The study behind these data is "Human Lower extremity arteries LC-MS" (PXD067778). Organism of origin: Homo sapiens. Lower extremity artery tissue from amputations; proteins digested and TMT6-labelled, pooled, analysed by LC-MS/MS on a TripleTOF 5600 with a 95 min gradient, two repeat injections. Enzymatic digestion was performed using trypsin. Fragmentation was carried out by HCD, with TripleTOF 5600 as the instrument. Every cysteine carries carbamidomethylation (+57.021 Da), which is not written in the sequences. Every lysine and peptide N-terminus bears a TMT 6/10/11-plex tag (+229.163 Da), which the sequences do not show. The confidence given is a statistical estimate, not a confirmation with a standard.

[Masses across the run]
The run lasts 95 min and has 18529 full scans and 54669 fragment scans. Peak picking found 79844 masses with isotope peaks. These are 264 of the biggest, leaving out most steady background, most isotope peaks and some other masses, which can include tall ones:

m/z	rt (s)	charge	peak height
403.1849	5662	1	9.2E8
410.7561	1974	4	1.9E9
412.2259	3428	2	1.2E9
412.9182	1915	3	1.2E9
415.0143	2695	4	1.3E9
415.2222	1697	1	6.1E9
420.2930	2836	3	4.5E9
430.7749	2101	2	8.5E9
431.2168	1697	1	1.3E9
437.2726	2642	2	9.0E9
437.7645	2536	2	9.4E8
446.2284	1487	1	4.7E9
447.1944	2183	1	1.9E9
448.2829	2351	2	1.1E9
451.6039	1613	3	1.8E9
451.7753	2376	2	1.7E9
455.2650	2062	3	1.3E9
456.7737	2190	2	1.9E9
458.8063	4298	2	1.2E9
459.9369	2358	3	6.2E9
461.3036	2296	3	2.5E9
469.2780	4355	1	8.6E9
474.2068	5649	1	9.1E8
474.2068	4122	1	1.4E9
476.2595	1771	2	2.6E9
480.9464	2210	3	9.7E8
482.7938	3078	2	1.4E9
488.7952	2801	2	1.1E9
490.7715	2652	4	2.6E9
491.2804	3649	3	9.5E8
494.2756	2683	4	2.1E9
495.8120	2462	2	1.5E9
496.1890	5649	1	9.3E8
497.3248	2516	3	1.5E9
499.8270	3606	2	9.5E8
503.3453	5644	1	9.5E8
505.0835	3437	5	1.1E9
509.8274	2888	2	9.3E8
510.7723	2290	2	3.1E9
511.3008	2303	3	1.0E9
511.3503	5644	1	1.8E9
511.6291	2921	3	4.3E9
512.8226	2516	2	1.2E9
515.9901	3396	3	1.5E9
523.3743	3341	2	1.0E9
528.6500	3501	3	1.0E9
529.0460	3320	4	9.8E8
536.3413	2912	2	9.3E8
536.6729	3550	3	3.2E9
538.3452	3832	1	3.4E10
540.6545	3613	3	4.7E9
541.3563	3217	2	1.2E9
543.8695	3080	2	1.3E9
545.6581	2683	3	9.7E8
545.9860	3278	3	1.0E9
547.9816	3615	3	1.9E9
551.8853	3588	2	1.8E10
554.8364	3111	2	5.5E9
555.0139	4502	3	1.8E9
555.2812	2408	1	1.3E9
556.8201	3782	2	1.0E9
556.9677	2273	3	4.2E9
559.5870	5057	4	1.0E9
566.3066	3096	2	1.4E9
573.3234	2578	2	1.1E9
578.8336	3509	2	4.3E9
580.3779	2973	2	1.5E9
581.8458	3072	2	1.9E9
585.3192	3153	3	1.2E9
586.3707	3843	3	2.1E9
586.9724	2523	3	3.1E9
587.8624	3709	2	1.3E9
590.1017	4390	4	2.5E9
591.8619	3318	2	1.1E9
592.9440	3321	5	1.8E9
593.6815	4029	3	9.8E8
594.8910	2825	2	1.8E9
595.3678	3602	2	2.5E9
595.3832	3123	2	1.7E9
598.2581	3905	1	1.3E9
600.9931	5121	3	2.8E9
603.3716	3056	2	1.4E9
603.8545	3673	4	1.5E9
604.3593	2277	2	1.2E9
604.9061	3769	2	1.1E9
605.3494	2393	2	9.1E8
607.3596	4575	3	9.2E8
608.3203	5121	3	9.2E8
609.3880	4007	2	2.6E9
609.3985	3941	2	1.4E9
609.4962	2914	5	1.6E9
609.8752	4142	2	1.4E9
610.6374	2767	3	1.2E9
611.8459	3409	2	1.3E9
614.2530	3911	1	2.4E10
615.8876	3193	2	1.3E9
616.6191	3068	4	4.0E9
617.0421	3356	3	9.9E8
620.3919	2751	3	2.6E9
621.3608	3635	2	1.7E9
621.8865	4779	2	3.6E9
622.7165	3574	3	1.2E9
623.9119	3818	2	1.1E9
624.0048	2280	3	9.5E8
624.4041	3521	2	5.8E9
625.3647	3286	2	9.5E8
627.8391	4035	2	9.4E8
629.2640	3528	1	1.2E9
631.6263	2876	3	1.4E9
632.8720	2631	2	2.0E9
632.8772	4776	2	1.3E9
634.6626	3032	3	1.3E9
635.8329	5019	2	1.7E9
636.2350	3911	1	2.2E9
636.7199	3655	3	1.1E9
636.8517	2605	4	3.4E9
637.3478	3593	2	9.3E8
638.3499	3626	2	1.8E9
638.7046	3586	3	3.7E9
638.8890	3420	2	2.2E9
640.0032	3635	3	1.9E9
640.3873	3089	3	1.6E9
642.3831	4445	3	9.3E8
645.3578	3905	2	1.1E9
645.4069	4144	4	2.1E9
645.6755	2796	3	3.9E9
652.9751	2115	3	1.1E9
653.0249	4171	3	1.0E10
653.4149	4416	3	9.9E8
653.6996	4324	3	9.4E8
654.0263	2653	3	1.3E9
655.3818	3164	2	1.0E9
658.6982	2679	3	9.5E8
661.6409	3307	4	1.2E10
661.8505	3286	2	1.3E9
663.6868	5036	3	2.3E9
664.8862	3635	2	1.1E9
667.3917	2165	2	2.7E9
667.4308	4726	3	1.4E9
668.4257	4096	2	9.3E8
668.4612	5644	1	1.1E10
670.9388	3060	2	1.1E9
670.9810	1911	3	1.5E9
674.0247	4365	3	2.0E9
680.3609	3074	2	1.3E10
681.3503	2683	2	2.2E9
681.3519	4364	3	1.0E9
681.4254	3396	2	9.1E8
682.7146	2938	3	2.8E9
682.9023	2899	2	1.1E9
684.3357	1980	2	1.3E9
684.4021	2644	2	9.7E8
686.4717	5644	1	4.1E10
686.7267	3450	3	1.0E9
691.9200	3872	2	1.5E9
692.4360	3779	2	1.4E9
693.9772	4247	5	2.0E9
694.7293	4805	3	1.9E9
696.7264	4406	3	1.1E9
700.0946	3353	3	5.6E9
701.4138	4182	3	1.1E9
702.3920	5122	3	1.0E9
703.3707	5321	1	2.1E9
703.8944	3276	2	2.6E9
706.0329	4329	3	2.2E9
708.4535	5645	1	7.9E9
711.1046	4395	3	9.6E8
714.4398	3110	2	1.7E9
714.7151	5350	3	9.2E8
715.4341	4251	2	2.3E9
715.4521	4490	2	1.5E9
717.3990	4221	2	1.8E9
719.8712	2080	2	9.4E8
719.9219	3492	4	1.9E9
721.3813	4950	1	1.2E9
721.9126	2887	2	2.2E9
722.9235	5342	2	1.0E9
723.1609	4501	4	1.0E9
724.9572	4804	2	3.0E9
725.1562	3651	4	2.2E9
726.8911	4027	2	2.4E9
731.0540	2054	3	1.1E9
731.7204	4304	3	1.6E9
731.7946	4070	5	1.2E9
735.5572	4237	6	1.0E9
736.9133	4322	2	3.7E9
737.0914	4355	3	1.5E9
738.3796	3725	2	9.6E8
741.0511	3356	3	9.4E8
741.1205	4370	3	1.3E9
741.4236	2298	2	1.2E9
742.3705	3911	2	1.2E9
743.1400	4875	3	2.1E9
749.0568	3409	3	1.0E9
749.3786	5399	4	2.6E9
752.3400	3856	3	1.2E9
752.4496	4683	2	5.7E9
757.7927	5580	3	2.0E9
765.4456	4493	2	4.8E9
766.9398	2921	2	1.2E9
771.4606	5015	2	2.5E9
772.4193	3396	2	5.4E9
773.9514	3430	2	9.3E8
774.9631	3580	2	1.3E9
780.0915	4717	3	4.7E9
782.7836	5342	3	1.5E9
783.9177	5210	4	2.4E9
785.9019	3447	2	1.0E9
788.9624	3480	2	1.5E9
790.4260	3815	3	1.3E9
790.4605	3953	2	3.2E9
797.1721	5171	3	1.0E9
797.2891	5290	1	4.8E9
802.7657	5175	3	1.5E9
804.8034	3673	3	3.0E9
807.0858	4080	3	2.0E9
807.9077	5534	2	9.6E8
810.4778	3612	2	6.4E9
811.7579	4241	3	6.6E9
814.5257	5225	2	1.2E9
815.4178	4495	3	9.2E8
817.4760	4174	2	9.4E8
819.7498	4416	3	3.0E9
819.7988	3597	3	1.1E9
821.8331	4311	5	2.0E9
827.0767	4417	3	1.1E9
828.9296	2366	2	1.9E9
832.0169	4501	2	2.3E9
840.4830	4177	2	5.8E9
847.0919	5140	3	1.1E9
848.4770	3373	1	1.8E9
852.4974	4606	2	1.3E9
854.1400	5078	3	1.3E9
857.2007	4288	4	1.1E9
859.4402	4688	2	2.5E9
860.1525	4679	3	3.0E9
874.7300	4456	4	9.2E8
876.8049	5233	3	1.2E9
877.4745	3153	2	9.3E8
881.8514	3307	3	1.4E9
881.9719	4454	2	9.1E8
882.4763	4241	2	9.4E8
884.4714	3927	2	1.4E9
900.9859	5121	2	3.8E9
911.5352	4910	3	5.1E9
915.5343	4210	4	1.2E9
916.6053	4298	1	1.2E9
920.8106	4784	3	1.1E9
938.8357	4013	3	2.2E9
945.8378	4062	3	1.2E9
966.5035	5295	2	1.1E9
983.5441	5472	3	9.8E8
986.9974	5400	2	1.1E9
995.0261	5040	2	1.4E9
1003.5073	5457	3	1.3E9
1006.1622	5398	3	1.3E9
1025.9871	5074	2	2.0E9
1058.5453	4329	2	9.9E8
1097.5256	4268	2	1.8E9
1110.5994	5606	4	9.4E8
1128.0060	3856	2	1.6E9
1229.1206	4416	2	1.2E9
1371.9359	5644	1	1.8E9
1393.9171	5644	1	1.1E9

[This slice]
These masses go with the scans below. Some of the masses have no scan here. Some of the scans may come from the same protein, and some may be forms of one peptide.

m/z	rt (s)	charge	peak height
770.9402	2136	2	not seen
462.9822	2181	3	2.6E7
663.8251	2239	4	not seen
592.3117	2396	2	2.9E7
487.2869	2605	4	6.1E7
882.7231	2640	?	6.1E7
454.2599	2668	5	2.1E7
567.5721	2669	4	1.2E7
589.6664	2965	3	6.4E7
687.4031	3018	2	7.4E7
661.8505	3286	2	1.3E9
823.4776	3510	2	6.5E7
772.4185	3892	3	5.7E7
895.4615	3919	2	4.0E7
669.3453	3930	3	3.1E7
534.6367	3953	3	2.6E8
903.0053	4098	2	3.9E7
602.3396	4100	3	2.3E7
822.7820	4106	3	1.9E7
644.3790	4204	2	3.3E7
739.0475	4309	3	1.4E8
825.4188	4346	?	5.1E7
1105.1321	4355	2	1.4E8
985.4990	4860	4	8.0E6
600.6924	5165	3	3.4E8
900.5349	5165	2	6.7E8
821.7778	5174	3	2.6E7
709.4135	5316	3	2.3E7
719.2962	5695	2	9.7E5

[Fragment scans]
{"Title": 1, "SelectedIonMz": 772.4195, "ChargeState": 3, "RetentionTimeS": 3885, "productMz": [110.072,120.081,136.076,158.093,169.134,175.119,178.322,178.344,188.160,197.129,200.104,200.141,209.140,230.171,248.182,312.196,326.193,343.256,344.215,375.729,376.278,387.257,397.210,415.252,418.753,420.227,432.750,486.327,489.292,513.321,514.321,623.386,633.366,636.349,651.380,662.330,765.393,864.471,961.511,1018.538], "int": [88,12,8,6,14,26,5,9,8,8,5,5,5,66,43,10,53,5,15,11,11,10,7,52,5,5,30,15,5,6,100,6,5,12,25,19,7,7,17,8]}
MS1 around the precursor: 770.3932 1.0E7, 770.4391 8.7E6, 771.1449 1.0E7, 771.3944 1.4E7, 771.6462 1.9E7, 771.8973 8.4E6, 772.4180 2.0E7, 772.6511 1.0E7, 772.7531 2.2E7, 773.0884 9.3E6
Possible sequences:
1) NAVHVNLFETPVEAQYVR (prob. 99%)
Source protein: Lactadherin (MFGE8, Q08431)
Peak labels: 110.072 -> imm H, 120.081 -> imm F, 136.076 -> imm Y, 158.093 -> y1-NH3, 169.134 -> internal-PV-CO, 175.119 -> y1, 197.129 -> internal-PV, 200.104 -> internal-AQ, 230.171 -> tag ion, 326.193 -> b4++, 344.215 -> b1, 375.729 -> b5++, 387.257 -> a2, 397.210 -> internal-PVEA, 415.252 -> b2, 420.227 -> y3-NH3, 432.750 -> b6++, 486.327 -> a3, 489.292 -> b7++, 514.321 -> b3, 623.386 -> a4, 633.366 -> b4-H2O, 636.349 -> y5, 651.380 -> b4, 765.393 -> y6, 961.511 -> y8

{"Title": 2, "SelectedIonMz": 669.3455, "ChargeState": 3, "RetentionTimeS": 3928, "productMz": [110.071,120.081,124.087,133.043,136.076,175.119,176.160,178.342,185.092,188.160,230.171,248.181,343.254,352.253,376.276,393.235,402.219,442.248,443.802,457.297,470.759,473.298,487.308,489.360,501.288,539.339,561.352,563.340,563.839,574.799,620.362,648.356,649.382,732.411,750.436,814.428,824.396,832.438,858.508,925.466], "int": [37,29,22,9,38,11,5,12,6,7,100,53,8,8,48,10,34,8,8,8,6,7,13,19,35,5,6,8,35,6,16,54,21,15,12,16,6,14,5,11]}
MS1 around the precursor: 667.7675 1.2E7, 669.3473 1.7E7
Possible sequences:
1) GDVFPSYTCTCLK (prob. 99%)
Source protein: Lactadherin (MFGE8, Q08431)
Peak labels: 120.081 -> imm F, 133.043 -> imm C(cam), 136.076 -> imm Y, 185.092 -> internal-PS, 230.171 -> tag ion, 376.276 -> y1, 402.219 -> b2, 489.360 -> y2, 501.288 -> b3, 620.362 -> a4, 648.356 -> b4, 750.436 -> y4, 814.428 -> b6-H2O, 832.438 -> b6

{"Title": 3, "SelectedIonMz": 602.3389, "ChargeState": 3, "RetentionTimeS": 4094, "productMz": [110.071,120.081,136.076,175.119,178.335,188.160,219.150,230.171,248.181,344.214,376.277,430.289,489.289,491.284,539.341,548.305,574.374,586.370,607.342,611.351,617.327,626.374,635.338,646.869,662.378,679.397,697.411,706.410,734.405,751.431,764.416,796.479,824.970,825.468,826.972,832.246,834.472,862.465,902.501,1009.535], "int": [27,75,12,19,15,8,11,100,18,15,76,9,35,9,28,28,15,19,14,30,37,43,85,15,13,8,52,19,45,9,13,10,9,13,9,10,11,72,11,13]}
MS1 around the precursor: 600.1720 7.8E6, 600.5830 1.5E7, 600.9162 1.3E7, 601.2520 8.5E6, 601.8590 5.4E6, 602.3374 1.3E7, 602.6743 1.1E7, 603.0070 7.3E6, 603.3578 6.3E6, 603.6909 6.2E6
Possible sequences:
1) NFGSVQFVASYK (prob. 99%)
Source protein: Lactadherin (MFGE8, Q08431)
Peak labels: 120.081 -> imm F, 136.076 -> imm Y, 230.171 -> tag ion, 344.214 -> b1, 376.277 -> y1, 491.284 -> b2, 539.341 -> y2, 548.305 -> b3, 607.342 -> a4, 617.327 -> b4-H2O, 626.374 -> y3, 635.338 -> b4, 679.397 -> y4-H2O, 697.411 -> y4, 706.410 -> a5, 734.405 -> b5, 796.479 -> y5, 834.472 -> a6, 862.465 -> b6, 1009.535 -> b7

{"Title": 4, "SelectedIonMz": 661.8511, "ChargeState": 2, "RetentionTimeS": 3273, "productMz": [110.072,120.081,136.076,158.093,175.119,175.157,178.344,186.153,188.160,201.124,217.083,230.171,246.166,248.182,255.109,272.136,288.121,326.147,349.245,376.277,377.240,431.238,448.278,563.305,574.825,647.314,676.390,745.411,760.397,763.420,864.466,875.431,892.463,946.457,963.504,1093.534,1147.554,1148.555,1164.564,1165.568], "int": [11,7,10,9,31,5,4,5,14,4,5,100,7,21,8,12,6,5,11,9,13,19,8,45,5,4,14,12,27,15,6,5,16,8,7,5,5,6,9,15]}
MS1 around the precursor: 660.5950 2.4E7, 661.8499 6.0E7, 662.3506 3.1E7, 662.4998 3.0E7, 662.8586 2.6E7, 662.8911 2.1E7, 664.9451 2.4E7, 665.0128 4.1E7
Possible sequences:
1) FADLSEAANR (prob. 99%)
Source protein: Vimentin (VIM, P08670)
Peak labels: 120.081 -> imm F, 158.093 -> y1-NH3, 175.119 -> y1, 201.124 -> internal-LS, 217.083 -> internal-SE, 230.171 -> tag ion, 272.136 -> y2-NH3, 288.121 -> internal-SEA, 349.245 -> a1, 377.240 -> b1, 431.238 -> y4, 448.278 -> b2, 563.305 -> b3, 647.314 -> y6, 676.390 -> b4, 745.411 -> b5-H2O, 760.397 -> y7, 763.420 -> b5, 864.466 -> a6, 875.431 -> y8, 892.463 -> b6, 946.457 -> y9, 963.504 -> b7

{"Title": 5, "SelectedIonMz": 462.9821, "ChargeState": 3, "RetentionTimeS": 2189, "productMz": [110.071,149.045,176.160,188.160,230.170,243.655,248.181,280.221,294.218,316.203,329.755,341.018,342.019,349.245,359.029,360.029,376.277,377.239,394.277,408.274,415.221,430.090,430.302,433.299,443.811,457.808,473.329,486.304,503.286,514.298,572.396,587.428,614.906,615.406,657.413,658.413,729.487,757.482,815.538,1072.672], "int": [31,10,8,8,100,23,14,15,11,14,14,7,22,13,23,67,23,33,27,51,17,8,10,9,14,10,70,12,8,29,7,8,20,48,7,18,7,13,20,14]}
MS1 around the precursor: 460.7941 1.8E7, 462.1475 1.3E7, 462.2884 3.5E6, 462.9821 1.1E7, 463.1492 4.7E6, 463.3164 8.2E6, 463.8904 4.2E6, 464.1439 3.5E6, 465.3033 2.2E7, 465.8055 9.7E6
Possible sequences: none found

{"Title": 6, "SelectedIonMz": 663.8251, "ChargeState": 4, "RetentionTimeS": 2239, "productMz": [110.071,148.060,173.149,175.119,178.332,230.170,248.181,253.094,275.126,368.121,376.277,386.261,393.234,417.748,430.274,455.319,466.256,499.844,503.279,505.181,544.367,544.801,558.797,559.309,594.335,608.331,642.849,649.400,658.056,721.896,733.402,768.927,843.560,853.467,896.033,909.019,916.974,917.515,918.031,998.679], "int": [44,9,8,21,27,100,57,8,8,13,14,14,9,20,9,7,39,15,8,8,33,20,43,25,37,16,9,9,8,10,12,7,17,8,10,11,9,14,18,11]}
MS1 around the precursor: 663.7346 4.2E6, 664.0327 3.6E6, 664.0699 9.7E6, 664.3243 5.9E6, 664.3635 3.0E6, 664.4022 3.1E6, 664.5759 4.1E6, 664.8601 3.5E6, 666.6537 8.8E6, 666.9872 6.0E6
Possible sequences:
1) TVETRDGQVINETSQHHDDLE (prob. 90%)
Source protein: Vimentin (VIM, P08670)
Peak labels: 110.071 -> imm H, 148.060 -> y1, 230.170 -> tag ion, 368.121 -> internal-HDD, 466.256 -> b6++, 505.181 -> internal-HHDD, 558.797 -> b8++, 608.331 -> b9++, 721.896 -> b11++

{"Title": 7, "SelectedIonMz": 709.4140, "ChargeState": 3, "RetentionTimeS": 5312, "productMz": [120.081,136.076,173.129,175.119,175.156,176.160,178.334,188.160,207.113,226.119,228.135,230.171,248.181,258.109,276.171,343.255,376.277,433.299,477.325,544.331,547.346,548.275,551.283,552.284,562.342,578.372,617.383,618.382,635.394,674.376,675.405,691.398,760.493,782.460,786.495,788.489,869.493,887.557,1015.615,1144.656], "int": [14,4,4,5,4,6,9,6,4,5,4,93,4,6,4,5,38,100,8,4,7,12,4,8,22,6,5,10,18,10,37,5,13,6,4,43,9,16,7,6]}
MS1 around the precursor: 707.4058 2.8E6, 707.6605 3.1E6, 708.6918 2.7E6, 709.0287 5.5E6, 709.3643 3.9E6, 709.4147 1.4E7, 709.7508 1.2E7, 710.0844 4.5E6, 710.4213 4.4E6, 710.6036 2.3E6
Possible sequences:
1) LGFAGLVQEISFGTTK (prob. 99%)
Source protein: T-complex protein 1 subunit epsilon (CCT5, P48643)
Peak labels: 120.081 -> imm F, 228.135 -> internal-VQ, 230.171 -> tag ion, 258.109 -> internal-QE, 343.255 -> b1, 376.277 -> y1, 477.325 -> y2, 547.346 -> b3, 578.372 -> y3, 617.383 -> y4-H2O, 618.382 -> b4, 635.394 -> y4, 675.405 -> b5, 760.493 -> a6, 782.460 -> y5, 788.489 -> b6, 869.493 -> y6, 887.557 -> b7, 1015.615 -> b8, 1144.656 -> b9

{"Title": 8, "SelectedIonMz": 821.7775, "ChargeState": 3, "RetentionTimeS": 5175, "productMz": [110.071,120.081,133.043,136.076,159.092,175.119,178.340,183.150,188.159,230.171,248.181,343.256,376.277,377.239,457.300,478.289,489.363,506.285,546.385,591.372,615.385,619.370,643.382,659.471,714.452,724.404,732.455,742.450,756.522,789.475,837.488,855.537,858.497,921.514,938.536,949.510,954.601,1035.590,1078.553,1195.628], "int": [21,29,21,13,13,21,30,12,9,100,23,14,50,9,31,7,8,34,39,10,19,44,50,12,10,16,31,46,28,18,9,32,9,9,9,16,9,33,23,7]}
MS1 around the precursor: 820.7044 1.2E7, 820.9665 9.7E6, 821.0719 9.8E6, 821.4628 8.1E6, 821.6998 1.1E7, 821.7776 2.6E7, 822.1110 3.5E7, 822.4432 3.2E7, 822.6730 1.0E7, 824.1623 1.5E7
Possible sequences:
1) FELLGCELNGCANPLGLK (prob. 99%)
Source protein: Lactadherin (MFGE8, Q08431)
Peak labels: 120.081 -> imm F, 133.043 -> imm C(cam), 230.171 -> tag ion, 376.277 -> y1, 377.239 -> b1, 478.289 -> a2, 489.363 -> y2, 506.285 -> b2, 546.385 -> y3, 591.372 -> a3, 619.370 -> b3, 659.471 -> y4, 714.452 -> b4-H2O, 732.455 -> b4, 756.522 -> y5, 789.475 -> b5, 921.514 -> a6, 949.510 -> b6, 1078.553 -> b7

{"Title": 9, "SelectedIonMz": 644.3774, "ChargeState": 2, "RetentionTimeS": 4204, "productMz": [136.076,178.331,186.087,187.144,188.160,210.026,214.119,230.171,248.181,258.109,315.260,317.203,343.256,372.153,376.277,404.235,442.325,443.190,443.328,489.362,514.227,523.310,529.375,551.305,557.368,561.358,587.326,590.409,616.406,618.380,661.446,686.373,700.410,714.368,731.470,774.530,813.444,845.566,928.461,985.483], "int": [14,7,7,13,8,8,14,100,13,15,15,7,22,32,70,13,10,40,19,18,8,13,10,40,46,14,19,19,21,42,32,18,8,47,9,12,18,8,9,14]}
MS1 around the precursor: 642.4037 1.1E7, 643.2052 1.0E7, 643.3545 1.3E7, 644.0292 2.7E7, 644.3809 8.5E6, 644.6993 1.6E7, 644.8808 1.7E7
Possible sequences: not identified

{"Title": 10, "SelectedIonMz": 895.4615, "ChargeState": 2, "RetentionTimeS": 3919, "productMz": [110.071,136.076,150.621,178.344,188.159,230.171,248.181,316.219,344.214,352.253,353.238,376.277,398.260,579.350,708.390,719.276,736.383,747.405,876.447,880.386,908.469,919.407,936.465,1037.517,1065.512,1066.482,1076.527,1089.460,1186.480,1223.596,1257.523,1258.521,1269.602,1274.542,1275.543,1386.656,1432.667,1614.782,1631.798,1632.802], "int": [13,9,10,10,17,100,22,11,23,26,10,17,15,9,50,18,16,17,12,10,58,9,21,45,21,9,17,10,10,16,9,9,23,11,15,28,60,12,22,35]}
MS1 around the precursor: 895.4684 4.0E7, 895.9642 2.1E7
Possible sequences:
1) NLQEAEEWYK with a sodium ion in place of a proton (+21.982 Da); the site is not settled (prob. 90%)
Source protein: Vimentin (VIM, P08670) (or a close relative)
Peak labels: 136.076 -> imm Y, 230.171 -> tag ion, 316.219 -> a1, 344.214 -> b1, 376.277 -> y1, 708.390 -> y3-NH3, 908.469 -> a6, 936.465 -> b6, 1037.517 -> a7, 1065.512 -> b7, 1076.527 -> y6

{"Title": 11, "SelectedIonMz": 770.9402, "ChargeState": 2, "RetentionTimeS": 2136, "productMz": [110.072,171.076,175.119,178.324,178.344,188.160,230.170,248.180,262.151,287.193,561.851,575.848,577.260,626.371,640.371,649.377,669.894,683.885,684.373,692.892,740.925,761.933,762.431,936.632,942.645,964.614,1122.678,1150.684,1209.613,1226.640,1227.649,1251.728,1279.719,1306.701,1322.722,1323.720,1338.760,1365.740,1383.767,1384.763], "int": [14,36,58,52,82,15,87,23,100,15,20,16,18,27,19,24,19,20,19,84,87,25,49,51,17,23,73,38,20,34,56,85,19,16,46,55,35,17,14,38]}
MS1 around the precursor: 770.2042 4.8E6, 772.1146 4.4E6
Possible sequences:
1) KLLEGEESR and a sodium ion in place of a proton (+21.982 Da), position not fixed by the fragments (prob. 90%)
Source protein: Vimentin (VIM, P08670) (or a close relative)
Peak labels: 175.119 -> y1, 230.170 -> tag ion, 262.151 -> y2, 575.848 -> b6++, 577.260 -> y5, 640.371 -> b7++, 683.885 -> b8++, 761.933 -> p-H2O++, 762.431 -> p-NH3++, 936.632 -> a4, 964.614 -> b4, 1150.684 -> b6, 1251.728 -> a7, 1279.719 -> b7

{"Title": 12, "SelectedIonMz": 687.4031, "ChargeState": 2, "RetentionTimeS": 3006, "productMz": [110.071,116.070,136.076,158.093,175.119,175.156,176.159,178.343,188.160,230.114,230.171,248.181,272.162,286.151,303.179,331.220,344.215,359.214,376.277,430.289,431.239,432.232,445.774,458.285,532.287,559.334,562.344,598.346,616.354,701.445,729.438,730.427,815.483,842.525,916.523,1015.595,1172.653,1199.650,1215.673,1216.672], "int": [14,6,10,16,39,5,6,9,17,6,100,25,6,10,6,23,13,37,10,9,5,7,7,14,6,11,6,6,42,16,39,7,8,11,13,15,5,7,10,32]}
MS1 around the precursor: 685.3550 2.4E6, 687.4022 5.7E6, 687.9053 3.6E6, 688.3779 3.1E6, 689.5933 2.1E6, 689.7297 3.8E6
Possible sequences:
1) EVTGIITQGAR (prob. 99%)
Source protein: Lactadherin (MFGE8, Q08431)
Peak labels: 158.093 -> y1-NH3, 175.119 -> y1, 230.114 -> internal-TQ, 230.171 -> tag ion, 272.162 -> internal-TGI, 286.151 -> y3-NH3, 303.179 -> y3, 331.220 -> a1, 359.214 -> b1, 430.289 -> a2, 431.239 -> y4, 458.285 -> b2, 532.287 -> y5, 559.334 -> b3, 598.346 -> b4-H2O, 616.354 -> b4, 701.445 -> a5, 729.438 -> b5, 815.483 -> y8, 842.525 -> b6, 916.523 -> y9, 1015.595 -> y10

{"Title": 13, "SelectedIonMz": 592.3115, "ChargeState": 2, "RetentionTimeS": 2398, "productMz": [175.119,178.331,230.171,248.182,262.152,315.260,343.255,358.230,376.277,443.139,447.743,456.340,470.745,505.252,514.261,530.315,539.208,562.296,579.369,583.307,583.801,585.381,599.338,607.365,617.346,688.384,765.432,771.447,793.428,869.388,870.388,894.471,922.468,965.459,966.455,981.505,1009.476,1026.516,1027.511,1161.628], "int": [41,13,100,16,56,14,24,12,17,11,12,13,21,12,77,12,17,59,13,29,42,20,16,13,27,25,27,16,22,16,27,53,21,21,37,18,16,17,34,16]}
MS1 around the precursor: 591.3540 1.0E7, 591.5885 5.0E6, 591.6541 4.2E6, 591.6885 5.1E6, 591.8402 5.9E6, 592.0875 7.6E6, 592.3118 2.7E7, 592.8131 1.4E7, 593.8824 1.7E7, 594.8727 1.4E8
Relative to scan 11, the neutral mass is about 357.26 Da lighter. The peaks in common include that scan's y1 and y2. Moved by the same mass: that scan's b6 to 793.428 (b5 here), b7 to 922.468 (b6 here).
Possible sequences:
1) LLEGEESR, carrying a sodium ion in place of a proton (+21.982 Da) at an undetermined site (prob. 90%)
Source protein: Vimentin (VIM, P08670) (or a close relative)
Peak labels: 175.119 -> y1, 230.171 -> tag ion, 262.152 -> y2, 315.260 -> a1, 343.255 -> b1, 456.340 -> b2, 583.307 -> p-H2O++, 583.801 -> p-NH3++, 585.381 -> b3, 765.432 -> a5, 793.428 -> b5, 894.471 -> a6, 922.468 -> b6

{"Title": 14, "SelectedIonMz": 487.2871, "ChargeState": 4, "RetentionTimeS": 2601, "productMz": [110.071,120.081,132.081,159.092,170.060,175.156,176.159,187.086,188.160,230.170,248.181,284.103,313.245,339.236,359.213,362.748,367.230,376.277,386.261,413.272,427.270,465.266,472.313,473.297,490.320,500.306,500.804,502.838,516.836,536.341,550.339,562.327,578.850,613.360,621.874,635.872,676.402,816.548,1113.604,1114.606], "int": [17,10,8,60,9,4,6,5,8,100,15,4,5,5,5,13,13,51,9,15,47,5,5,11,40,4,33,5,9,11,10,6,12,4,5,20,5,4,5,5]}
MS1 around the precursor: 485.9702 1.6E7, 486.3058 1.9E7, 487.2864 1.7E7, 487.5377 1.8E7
Possible sequences:
1) HKEFVGNWNK (prob. 99%)
Source protein: Lactadherin (MFGE8, Q08431)
Peak labels: 110.071 -> imm H, 120.081 -> imm F, 159.092 -> imm W, 230.170 -> tag ion, 339.236 -> a1, 362.748 -> b2++, 367.230 -> b1, 376.277 -> y1, 427.270 -> b3++, 472.313 -> y2-H2O, 473.297 -> y2-NH3, 490.320 -> y2, 500.804 -> b4++, 550.339 -> b5++, 578.850 -> b6++, 635.872 -> b7++, 676.402 -> y3

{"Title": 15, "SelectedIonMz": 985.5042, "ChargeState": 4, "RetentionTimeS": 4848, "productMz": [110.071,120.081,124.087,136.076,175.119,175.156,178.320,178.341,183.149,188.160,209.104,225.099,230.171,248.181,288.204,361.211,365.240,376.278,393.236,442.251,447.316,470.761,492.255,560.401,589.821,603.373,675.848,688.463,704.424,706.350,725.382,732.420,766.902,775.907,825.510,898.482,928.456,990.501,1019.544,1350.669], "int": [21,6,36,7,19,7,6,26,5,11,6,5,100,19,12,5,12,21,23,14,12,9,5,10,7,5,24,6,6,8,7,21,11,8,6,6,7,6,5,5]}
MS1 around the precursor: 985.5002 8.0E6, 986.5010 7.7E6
Possible sequences:
1) MMVDKDGDVTVTNDGATILSMMDVDHQIAK via the M+1 peak (prob. 40%)
2) MMVDKDGDVTVTN(deam)DGATILSMMDVDHQIAK (prob. 15%)
Deamidation and a 13C precursor both add about 1 Da.
Source protein: T-complex protein 1 subunit epsilon (CCT5, P48643), if the peptide is right
Peak labels, assuming the first: 110.071 -> imm H, 230.171 -> tag ion, 361.211 -> b1, 376.278 -> y1, 447.316 -> y2, 492.255 -> b2, 560.401 -> y3, 589.821 -> b6++, 675.848 -> b8++, 688.463 -> y4, 706.350 -> b4, 725.382 -> b9++, 766.902 -> b10-H2O++, 775.907 -> b10++, 990.501 -> b14++

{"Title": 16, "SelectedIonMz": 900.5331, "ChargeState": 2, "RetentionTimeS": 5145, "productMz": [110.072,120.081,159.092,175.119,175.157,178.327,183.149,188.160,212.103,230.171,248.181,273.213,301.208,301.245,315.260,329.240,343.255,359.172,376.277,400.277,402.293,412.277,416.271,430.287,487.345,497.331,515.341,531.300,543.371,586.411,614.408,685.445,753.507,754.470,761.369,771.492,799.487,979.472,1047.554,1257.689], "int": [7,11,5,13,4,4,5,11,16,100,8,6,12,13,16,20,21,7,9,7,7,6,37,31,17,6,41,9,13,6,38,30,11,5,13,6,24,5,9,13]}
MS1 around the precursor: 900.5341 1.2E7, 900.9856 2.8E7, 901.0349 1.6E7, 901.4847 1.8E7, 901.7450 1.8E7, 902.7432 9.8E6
Possible sequences:
1) ISLPLPNFSSLNLR (prob. 90%)
Source protein: Vimentin (VIM, P08670)
Peak labels: 120.081 -> imm F, 175.119 -> y1, 230.171 -> tag ion, 315.260 -> a1, 343.255 -> b1, 359.172 -> internal-PNF, 402.293 -> a2, 412.277 -> b2-H2O, 430.287 -> b2, 543.371 -> b3, 753.507 -> b5, 1047.554 -> y9, 1257.689 -> y11

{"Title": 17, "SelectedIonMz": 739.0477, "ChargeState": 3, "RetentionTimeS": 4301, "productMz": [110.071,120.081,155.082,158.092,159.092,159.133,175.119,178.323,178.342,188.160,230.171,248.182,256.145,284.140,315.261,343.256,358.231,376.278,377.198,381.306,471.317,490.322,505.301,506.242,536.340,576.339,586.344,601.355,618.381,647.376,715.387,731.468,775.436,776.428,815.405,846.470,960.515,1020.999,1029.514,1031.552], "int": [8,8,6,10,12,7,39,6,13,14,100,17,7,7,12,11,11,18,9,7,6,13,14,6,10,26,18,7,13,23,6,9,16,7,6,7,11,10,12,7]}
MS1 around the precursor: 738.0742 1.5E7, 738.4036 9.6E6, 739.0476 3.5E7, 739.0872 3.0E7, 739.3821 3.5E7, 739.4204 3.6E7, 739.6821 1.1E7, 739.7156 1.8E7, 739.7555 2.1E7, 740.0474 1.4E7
Possible sequences:
1) LQDEIQNMKEEMAR plus a sodium ion in place of a proton (+21.982 Da), site not determined (prob. 90%)
Source protein: Vimentin (VIM, P08670)
Peak labels: 158.092 -> y1-NH3, 175.119 -> y1, 230.171 -> tag ion, 315.261 -> a1, 343.256 -> b1, 377.198 -> y3, 471.317 -> b2, 506.242 -> y4, 586.344 -> b3, 715.387 -> b4, 815.405 -> y11++

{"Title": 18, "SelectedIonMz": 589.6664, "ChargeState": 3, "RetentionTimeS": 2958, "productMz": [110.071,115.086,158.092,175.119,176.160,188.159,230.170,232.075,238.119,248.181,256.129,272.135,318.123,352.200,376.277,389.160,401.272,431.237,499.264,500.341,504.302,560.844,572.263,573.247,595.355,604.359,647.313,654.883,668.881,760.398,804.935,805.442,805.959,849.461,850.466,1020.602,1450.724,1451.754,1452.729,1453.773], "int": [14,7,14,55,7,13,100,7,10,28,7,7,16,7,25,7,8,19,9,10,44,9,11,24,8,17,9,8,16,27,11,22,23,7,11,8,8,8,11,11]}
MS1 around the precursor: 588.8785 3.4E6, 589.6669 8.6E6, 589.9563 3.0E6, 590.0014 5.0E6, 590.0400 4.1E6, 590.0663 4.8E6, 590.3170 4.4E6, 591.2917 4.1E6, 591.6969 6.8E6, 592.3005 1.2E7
Relative to scan 4, this peptide measures about 444.29 Da heavier. Recurring here: that scan's y1, y4, y6 and y7.
Possible sequences:
1) SKFADLSEAANR (prob. 90%)
Source protein: Vimentin (VIM, P08670)
Peak labels: 158.092 -> y1-NH3, 175.119 -> y1, 230.170 -> tag ion, 272.135 -> y2-NH3, 431.237 -> y4, 504.302 -> b5++, 560.844 -> b6++, 595.355 -> b7-H2O++, 604.359 -> b7++, 647.313 -> y6, 668.881 -> b8++, 760.398 -> y7

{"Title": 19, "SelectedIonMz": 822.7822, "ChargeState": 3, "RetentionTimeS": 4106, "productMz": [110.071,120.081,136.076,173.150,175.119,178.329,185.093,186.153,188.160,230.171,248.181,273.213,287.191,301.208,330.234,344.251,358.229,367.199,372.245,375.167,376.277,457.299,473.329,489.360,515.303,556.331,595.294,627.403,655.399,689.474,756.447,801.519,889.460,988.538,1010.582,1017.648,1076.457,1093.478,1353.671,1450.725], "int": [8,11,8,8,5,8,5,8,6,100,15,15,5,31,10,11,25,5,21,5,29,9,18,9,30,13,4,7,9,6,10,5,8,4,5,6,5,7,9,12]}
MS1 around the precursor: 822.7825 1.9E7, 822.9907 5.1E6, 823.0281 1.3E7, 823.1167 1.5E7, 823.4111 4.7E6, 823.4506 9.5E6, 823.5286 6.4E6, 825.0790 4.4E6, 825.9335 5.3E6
Possible sequences:
1) AAPSVTLFPPSSEELQANK plus a sodium ion in place of a proton (+21.982 Da), site not determined (prob. 40%)
Source protein: Immunoglobulin lambda constant 2 (IGLC2, P0DOY2) (or a close relative), if the peptide is right
Peak labels: 120.081 -> imm F, 230.171 -> tag ion, 273.213 -> a1, 301.208 -> b1, 344.251 -> a2, 372.245 -> b2, 376.277 -> y1, 556.331 -> b4, 627.403 -> a5, 655.399 -> b5, 756.447 -> b6

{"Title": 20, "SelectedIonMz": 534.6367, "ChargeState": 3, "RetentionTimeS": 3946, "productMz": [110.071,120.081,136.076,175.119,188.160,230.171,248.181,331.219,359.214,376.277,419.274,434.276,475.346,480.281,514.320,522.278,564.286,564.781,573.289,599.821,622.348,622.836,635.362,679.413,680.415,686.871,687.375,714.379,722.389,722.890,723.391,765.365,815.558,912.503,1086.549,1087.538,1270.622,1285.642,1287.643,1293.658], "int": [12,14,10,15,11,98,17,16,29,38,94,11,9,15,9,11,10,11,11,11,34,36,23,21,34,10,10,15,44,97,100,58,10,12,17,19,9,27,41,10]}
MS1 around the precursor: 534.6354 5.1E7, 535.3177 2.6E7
Possible sequences:
1) EYQDLLNVK with a sodium ion in place of a proton (+21.982 Da) (unlocalised) (prob. 40%)
Source protein: Vimentin (VIM, P08670) (or a close relative), if the peptide is right
Peak labels: 136.076 -> imm Y, 230.171 -> tag ion, 331.219 -> a1, 359.214 -> b1, 376.277 -> y1, 475.346 -> y2, 522.278 -> b2, 622.348 -> y8++, 815.558 -> y5

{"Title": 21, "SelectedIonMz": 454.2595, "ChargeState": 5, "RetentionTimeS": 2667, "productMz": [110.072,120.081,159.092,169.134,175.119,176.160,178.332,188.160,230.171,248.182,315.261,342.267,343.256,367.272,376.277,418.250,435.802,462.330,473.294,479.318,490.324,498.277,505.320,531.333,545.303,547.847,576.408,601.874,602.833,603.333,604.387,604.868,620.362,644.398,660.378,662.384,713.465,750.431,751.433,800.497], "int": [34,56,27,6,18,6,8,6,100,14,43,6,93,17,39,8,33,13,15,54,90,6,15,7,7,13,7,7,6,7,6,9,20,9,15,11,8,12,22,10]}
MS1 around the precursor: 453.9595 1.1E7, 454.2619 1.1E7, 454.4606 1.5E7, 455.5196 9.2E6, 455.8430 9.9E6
Possible sequences:
1) IFPGNWDNHSHKK (prob. 99%)
Source protein: Lactadherin (MFGE8, Q08431)
Peak labels: 110.072 -> imm H, 120.081 -> imm F, 159.092 -> imm W, 230.171 -> tag ion, 315.261 -> a1, 343.256 -> b1, 367.272 -> y2++, 376.277 -> y1, 435.802 -> y3++, 462.330 -> a2, 479.318 -> y4++, 490.324 -> b2, 547.847 -> y5++, 604.868 -> y6++, 644.398 -> b4, 662.384 -> y7++

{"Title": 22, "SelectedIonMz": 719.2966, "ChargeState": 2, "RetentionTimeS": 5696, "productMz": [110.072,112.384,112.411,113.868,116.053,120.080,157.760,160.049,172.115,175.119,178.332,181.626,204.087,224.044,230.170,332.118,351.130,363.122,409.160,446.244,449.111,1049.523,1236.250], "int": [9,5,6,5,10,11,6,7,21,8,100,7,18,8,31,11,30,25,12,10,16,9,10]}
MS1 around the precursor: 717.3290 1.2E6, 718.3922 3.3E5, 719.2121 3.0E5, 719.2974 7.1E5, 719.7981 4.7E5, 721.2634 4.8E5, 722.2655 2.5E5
Possible sequences: no peptide assigned

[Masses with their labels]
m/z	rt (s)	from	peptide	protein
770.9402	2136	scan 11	KLLEGEESR with a sodium ion in place of a proton (+21.982 Da); the site is not settled	VIM (or a close relative)
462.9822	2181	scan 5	not assigned	-
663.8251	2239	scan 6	TVETRDGQVINETSQHHDDLE	VIM
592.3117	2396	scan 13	LLEGEESR, carrying a sodium ion in place of a proton (+21.982 Da) at an undetermined site	VIM (or a close relative)
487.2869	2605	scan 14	HKEFVGNWNK	MFGE8
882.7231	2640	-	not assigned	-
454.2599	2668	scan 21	IFPGNWDNHSHKK	MFGE8
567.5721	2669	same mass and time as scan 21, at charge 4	IFPGNWDNHSHKK	MFGE8
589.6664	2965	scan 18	SKFADLSEAANR	VIM
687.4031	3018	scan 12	EVTGIITQGAR	MFGE8
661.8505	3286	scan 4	FADLSEAANR	VIM
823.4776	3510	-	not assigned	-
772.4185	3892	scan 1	NAVHVNLFETPVEAQYVR	MFGE8
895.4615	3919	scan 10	NLQEAEEWYK with a sodium ion in place of a proton (+21.982 Da) (unlocalised)	VIM (or a close relative)
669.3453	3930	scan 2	GDVFPSYTCTCLK	MFGE8
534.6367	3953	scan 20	EYQDLLNVK with a sodium ion in place of a proton (+21.982 Da); the site is not settled (only a guess)	VIM (or a close relative), if the peptide is right
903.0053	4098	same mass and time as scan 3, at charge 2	NFGSVQFVASYK	MFGE8
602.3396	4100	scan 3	NFGSVQFVASYK	MFGE8
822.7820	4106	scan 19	AAPSVTLFPPSSEELQANK and a sodium ion in place of a proton (+21.982 Da), position not fixed by the fragments (only a guess)	IGLC2 (or a close relative), if the peptide is right
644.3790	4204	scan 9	not assigned	-
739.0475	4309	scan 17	LQDEIQNMKEEMAR, carrying a sodium ion in place of a proton (+21.982 Da) at an undetermined site	VIM
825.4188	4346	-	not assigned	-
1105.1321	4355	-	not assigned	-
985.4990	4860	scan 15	MMVDKDGDVTVTNDGATILSMMDVDHQIAK via the M+1 peak (only a guess)	CCT5, if the peptide is right
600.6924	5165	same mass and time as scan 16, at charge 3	ISLPLPNFSSLNLR	VIM
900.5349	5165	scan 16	ISLPLPNFSSLNLR	VIM
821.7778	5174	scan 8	FELLGCELNGCANPLGLK	MFGE8
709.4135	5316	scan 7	LGFAGLVQEISFGTTK	CCT5
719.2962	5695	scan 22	not assigned	-

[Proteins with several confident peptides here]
- Scans 1, 2, 3, 8, 12, 14 and 21: 7 peptides of Lactadherin (MFGE8, Q08431). These scans cover residues 47-59, 179-206, 220-237, 298-320 and 343-355 of its 387 residues.
- Scans 4, 6, 10, 11, 13, 16, 17 and 18: 8 peptides of Vimentin (VIM, P08670). These scans cover residues 283-304, 365-378, 402-424 and 446-466 of its 466 residues. 3 of the peptides could also come from a close relative. Scan 20 may belong here too.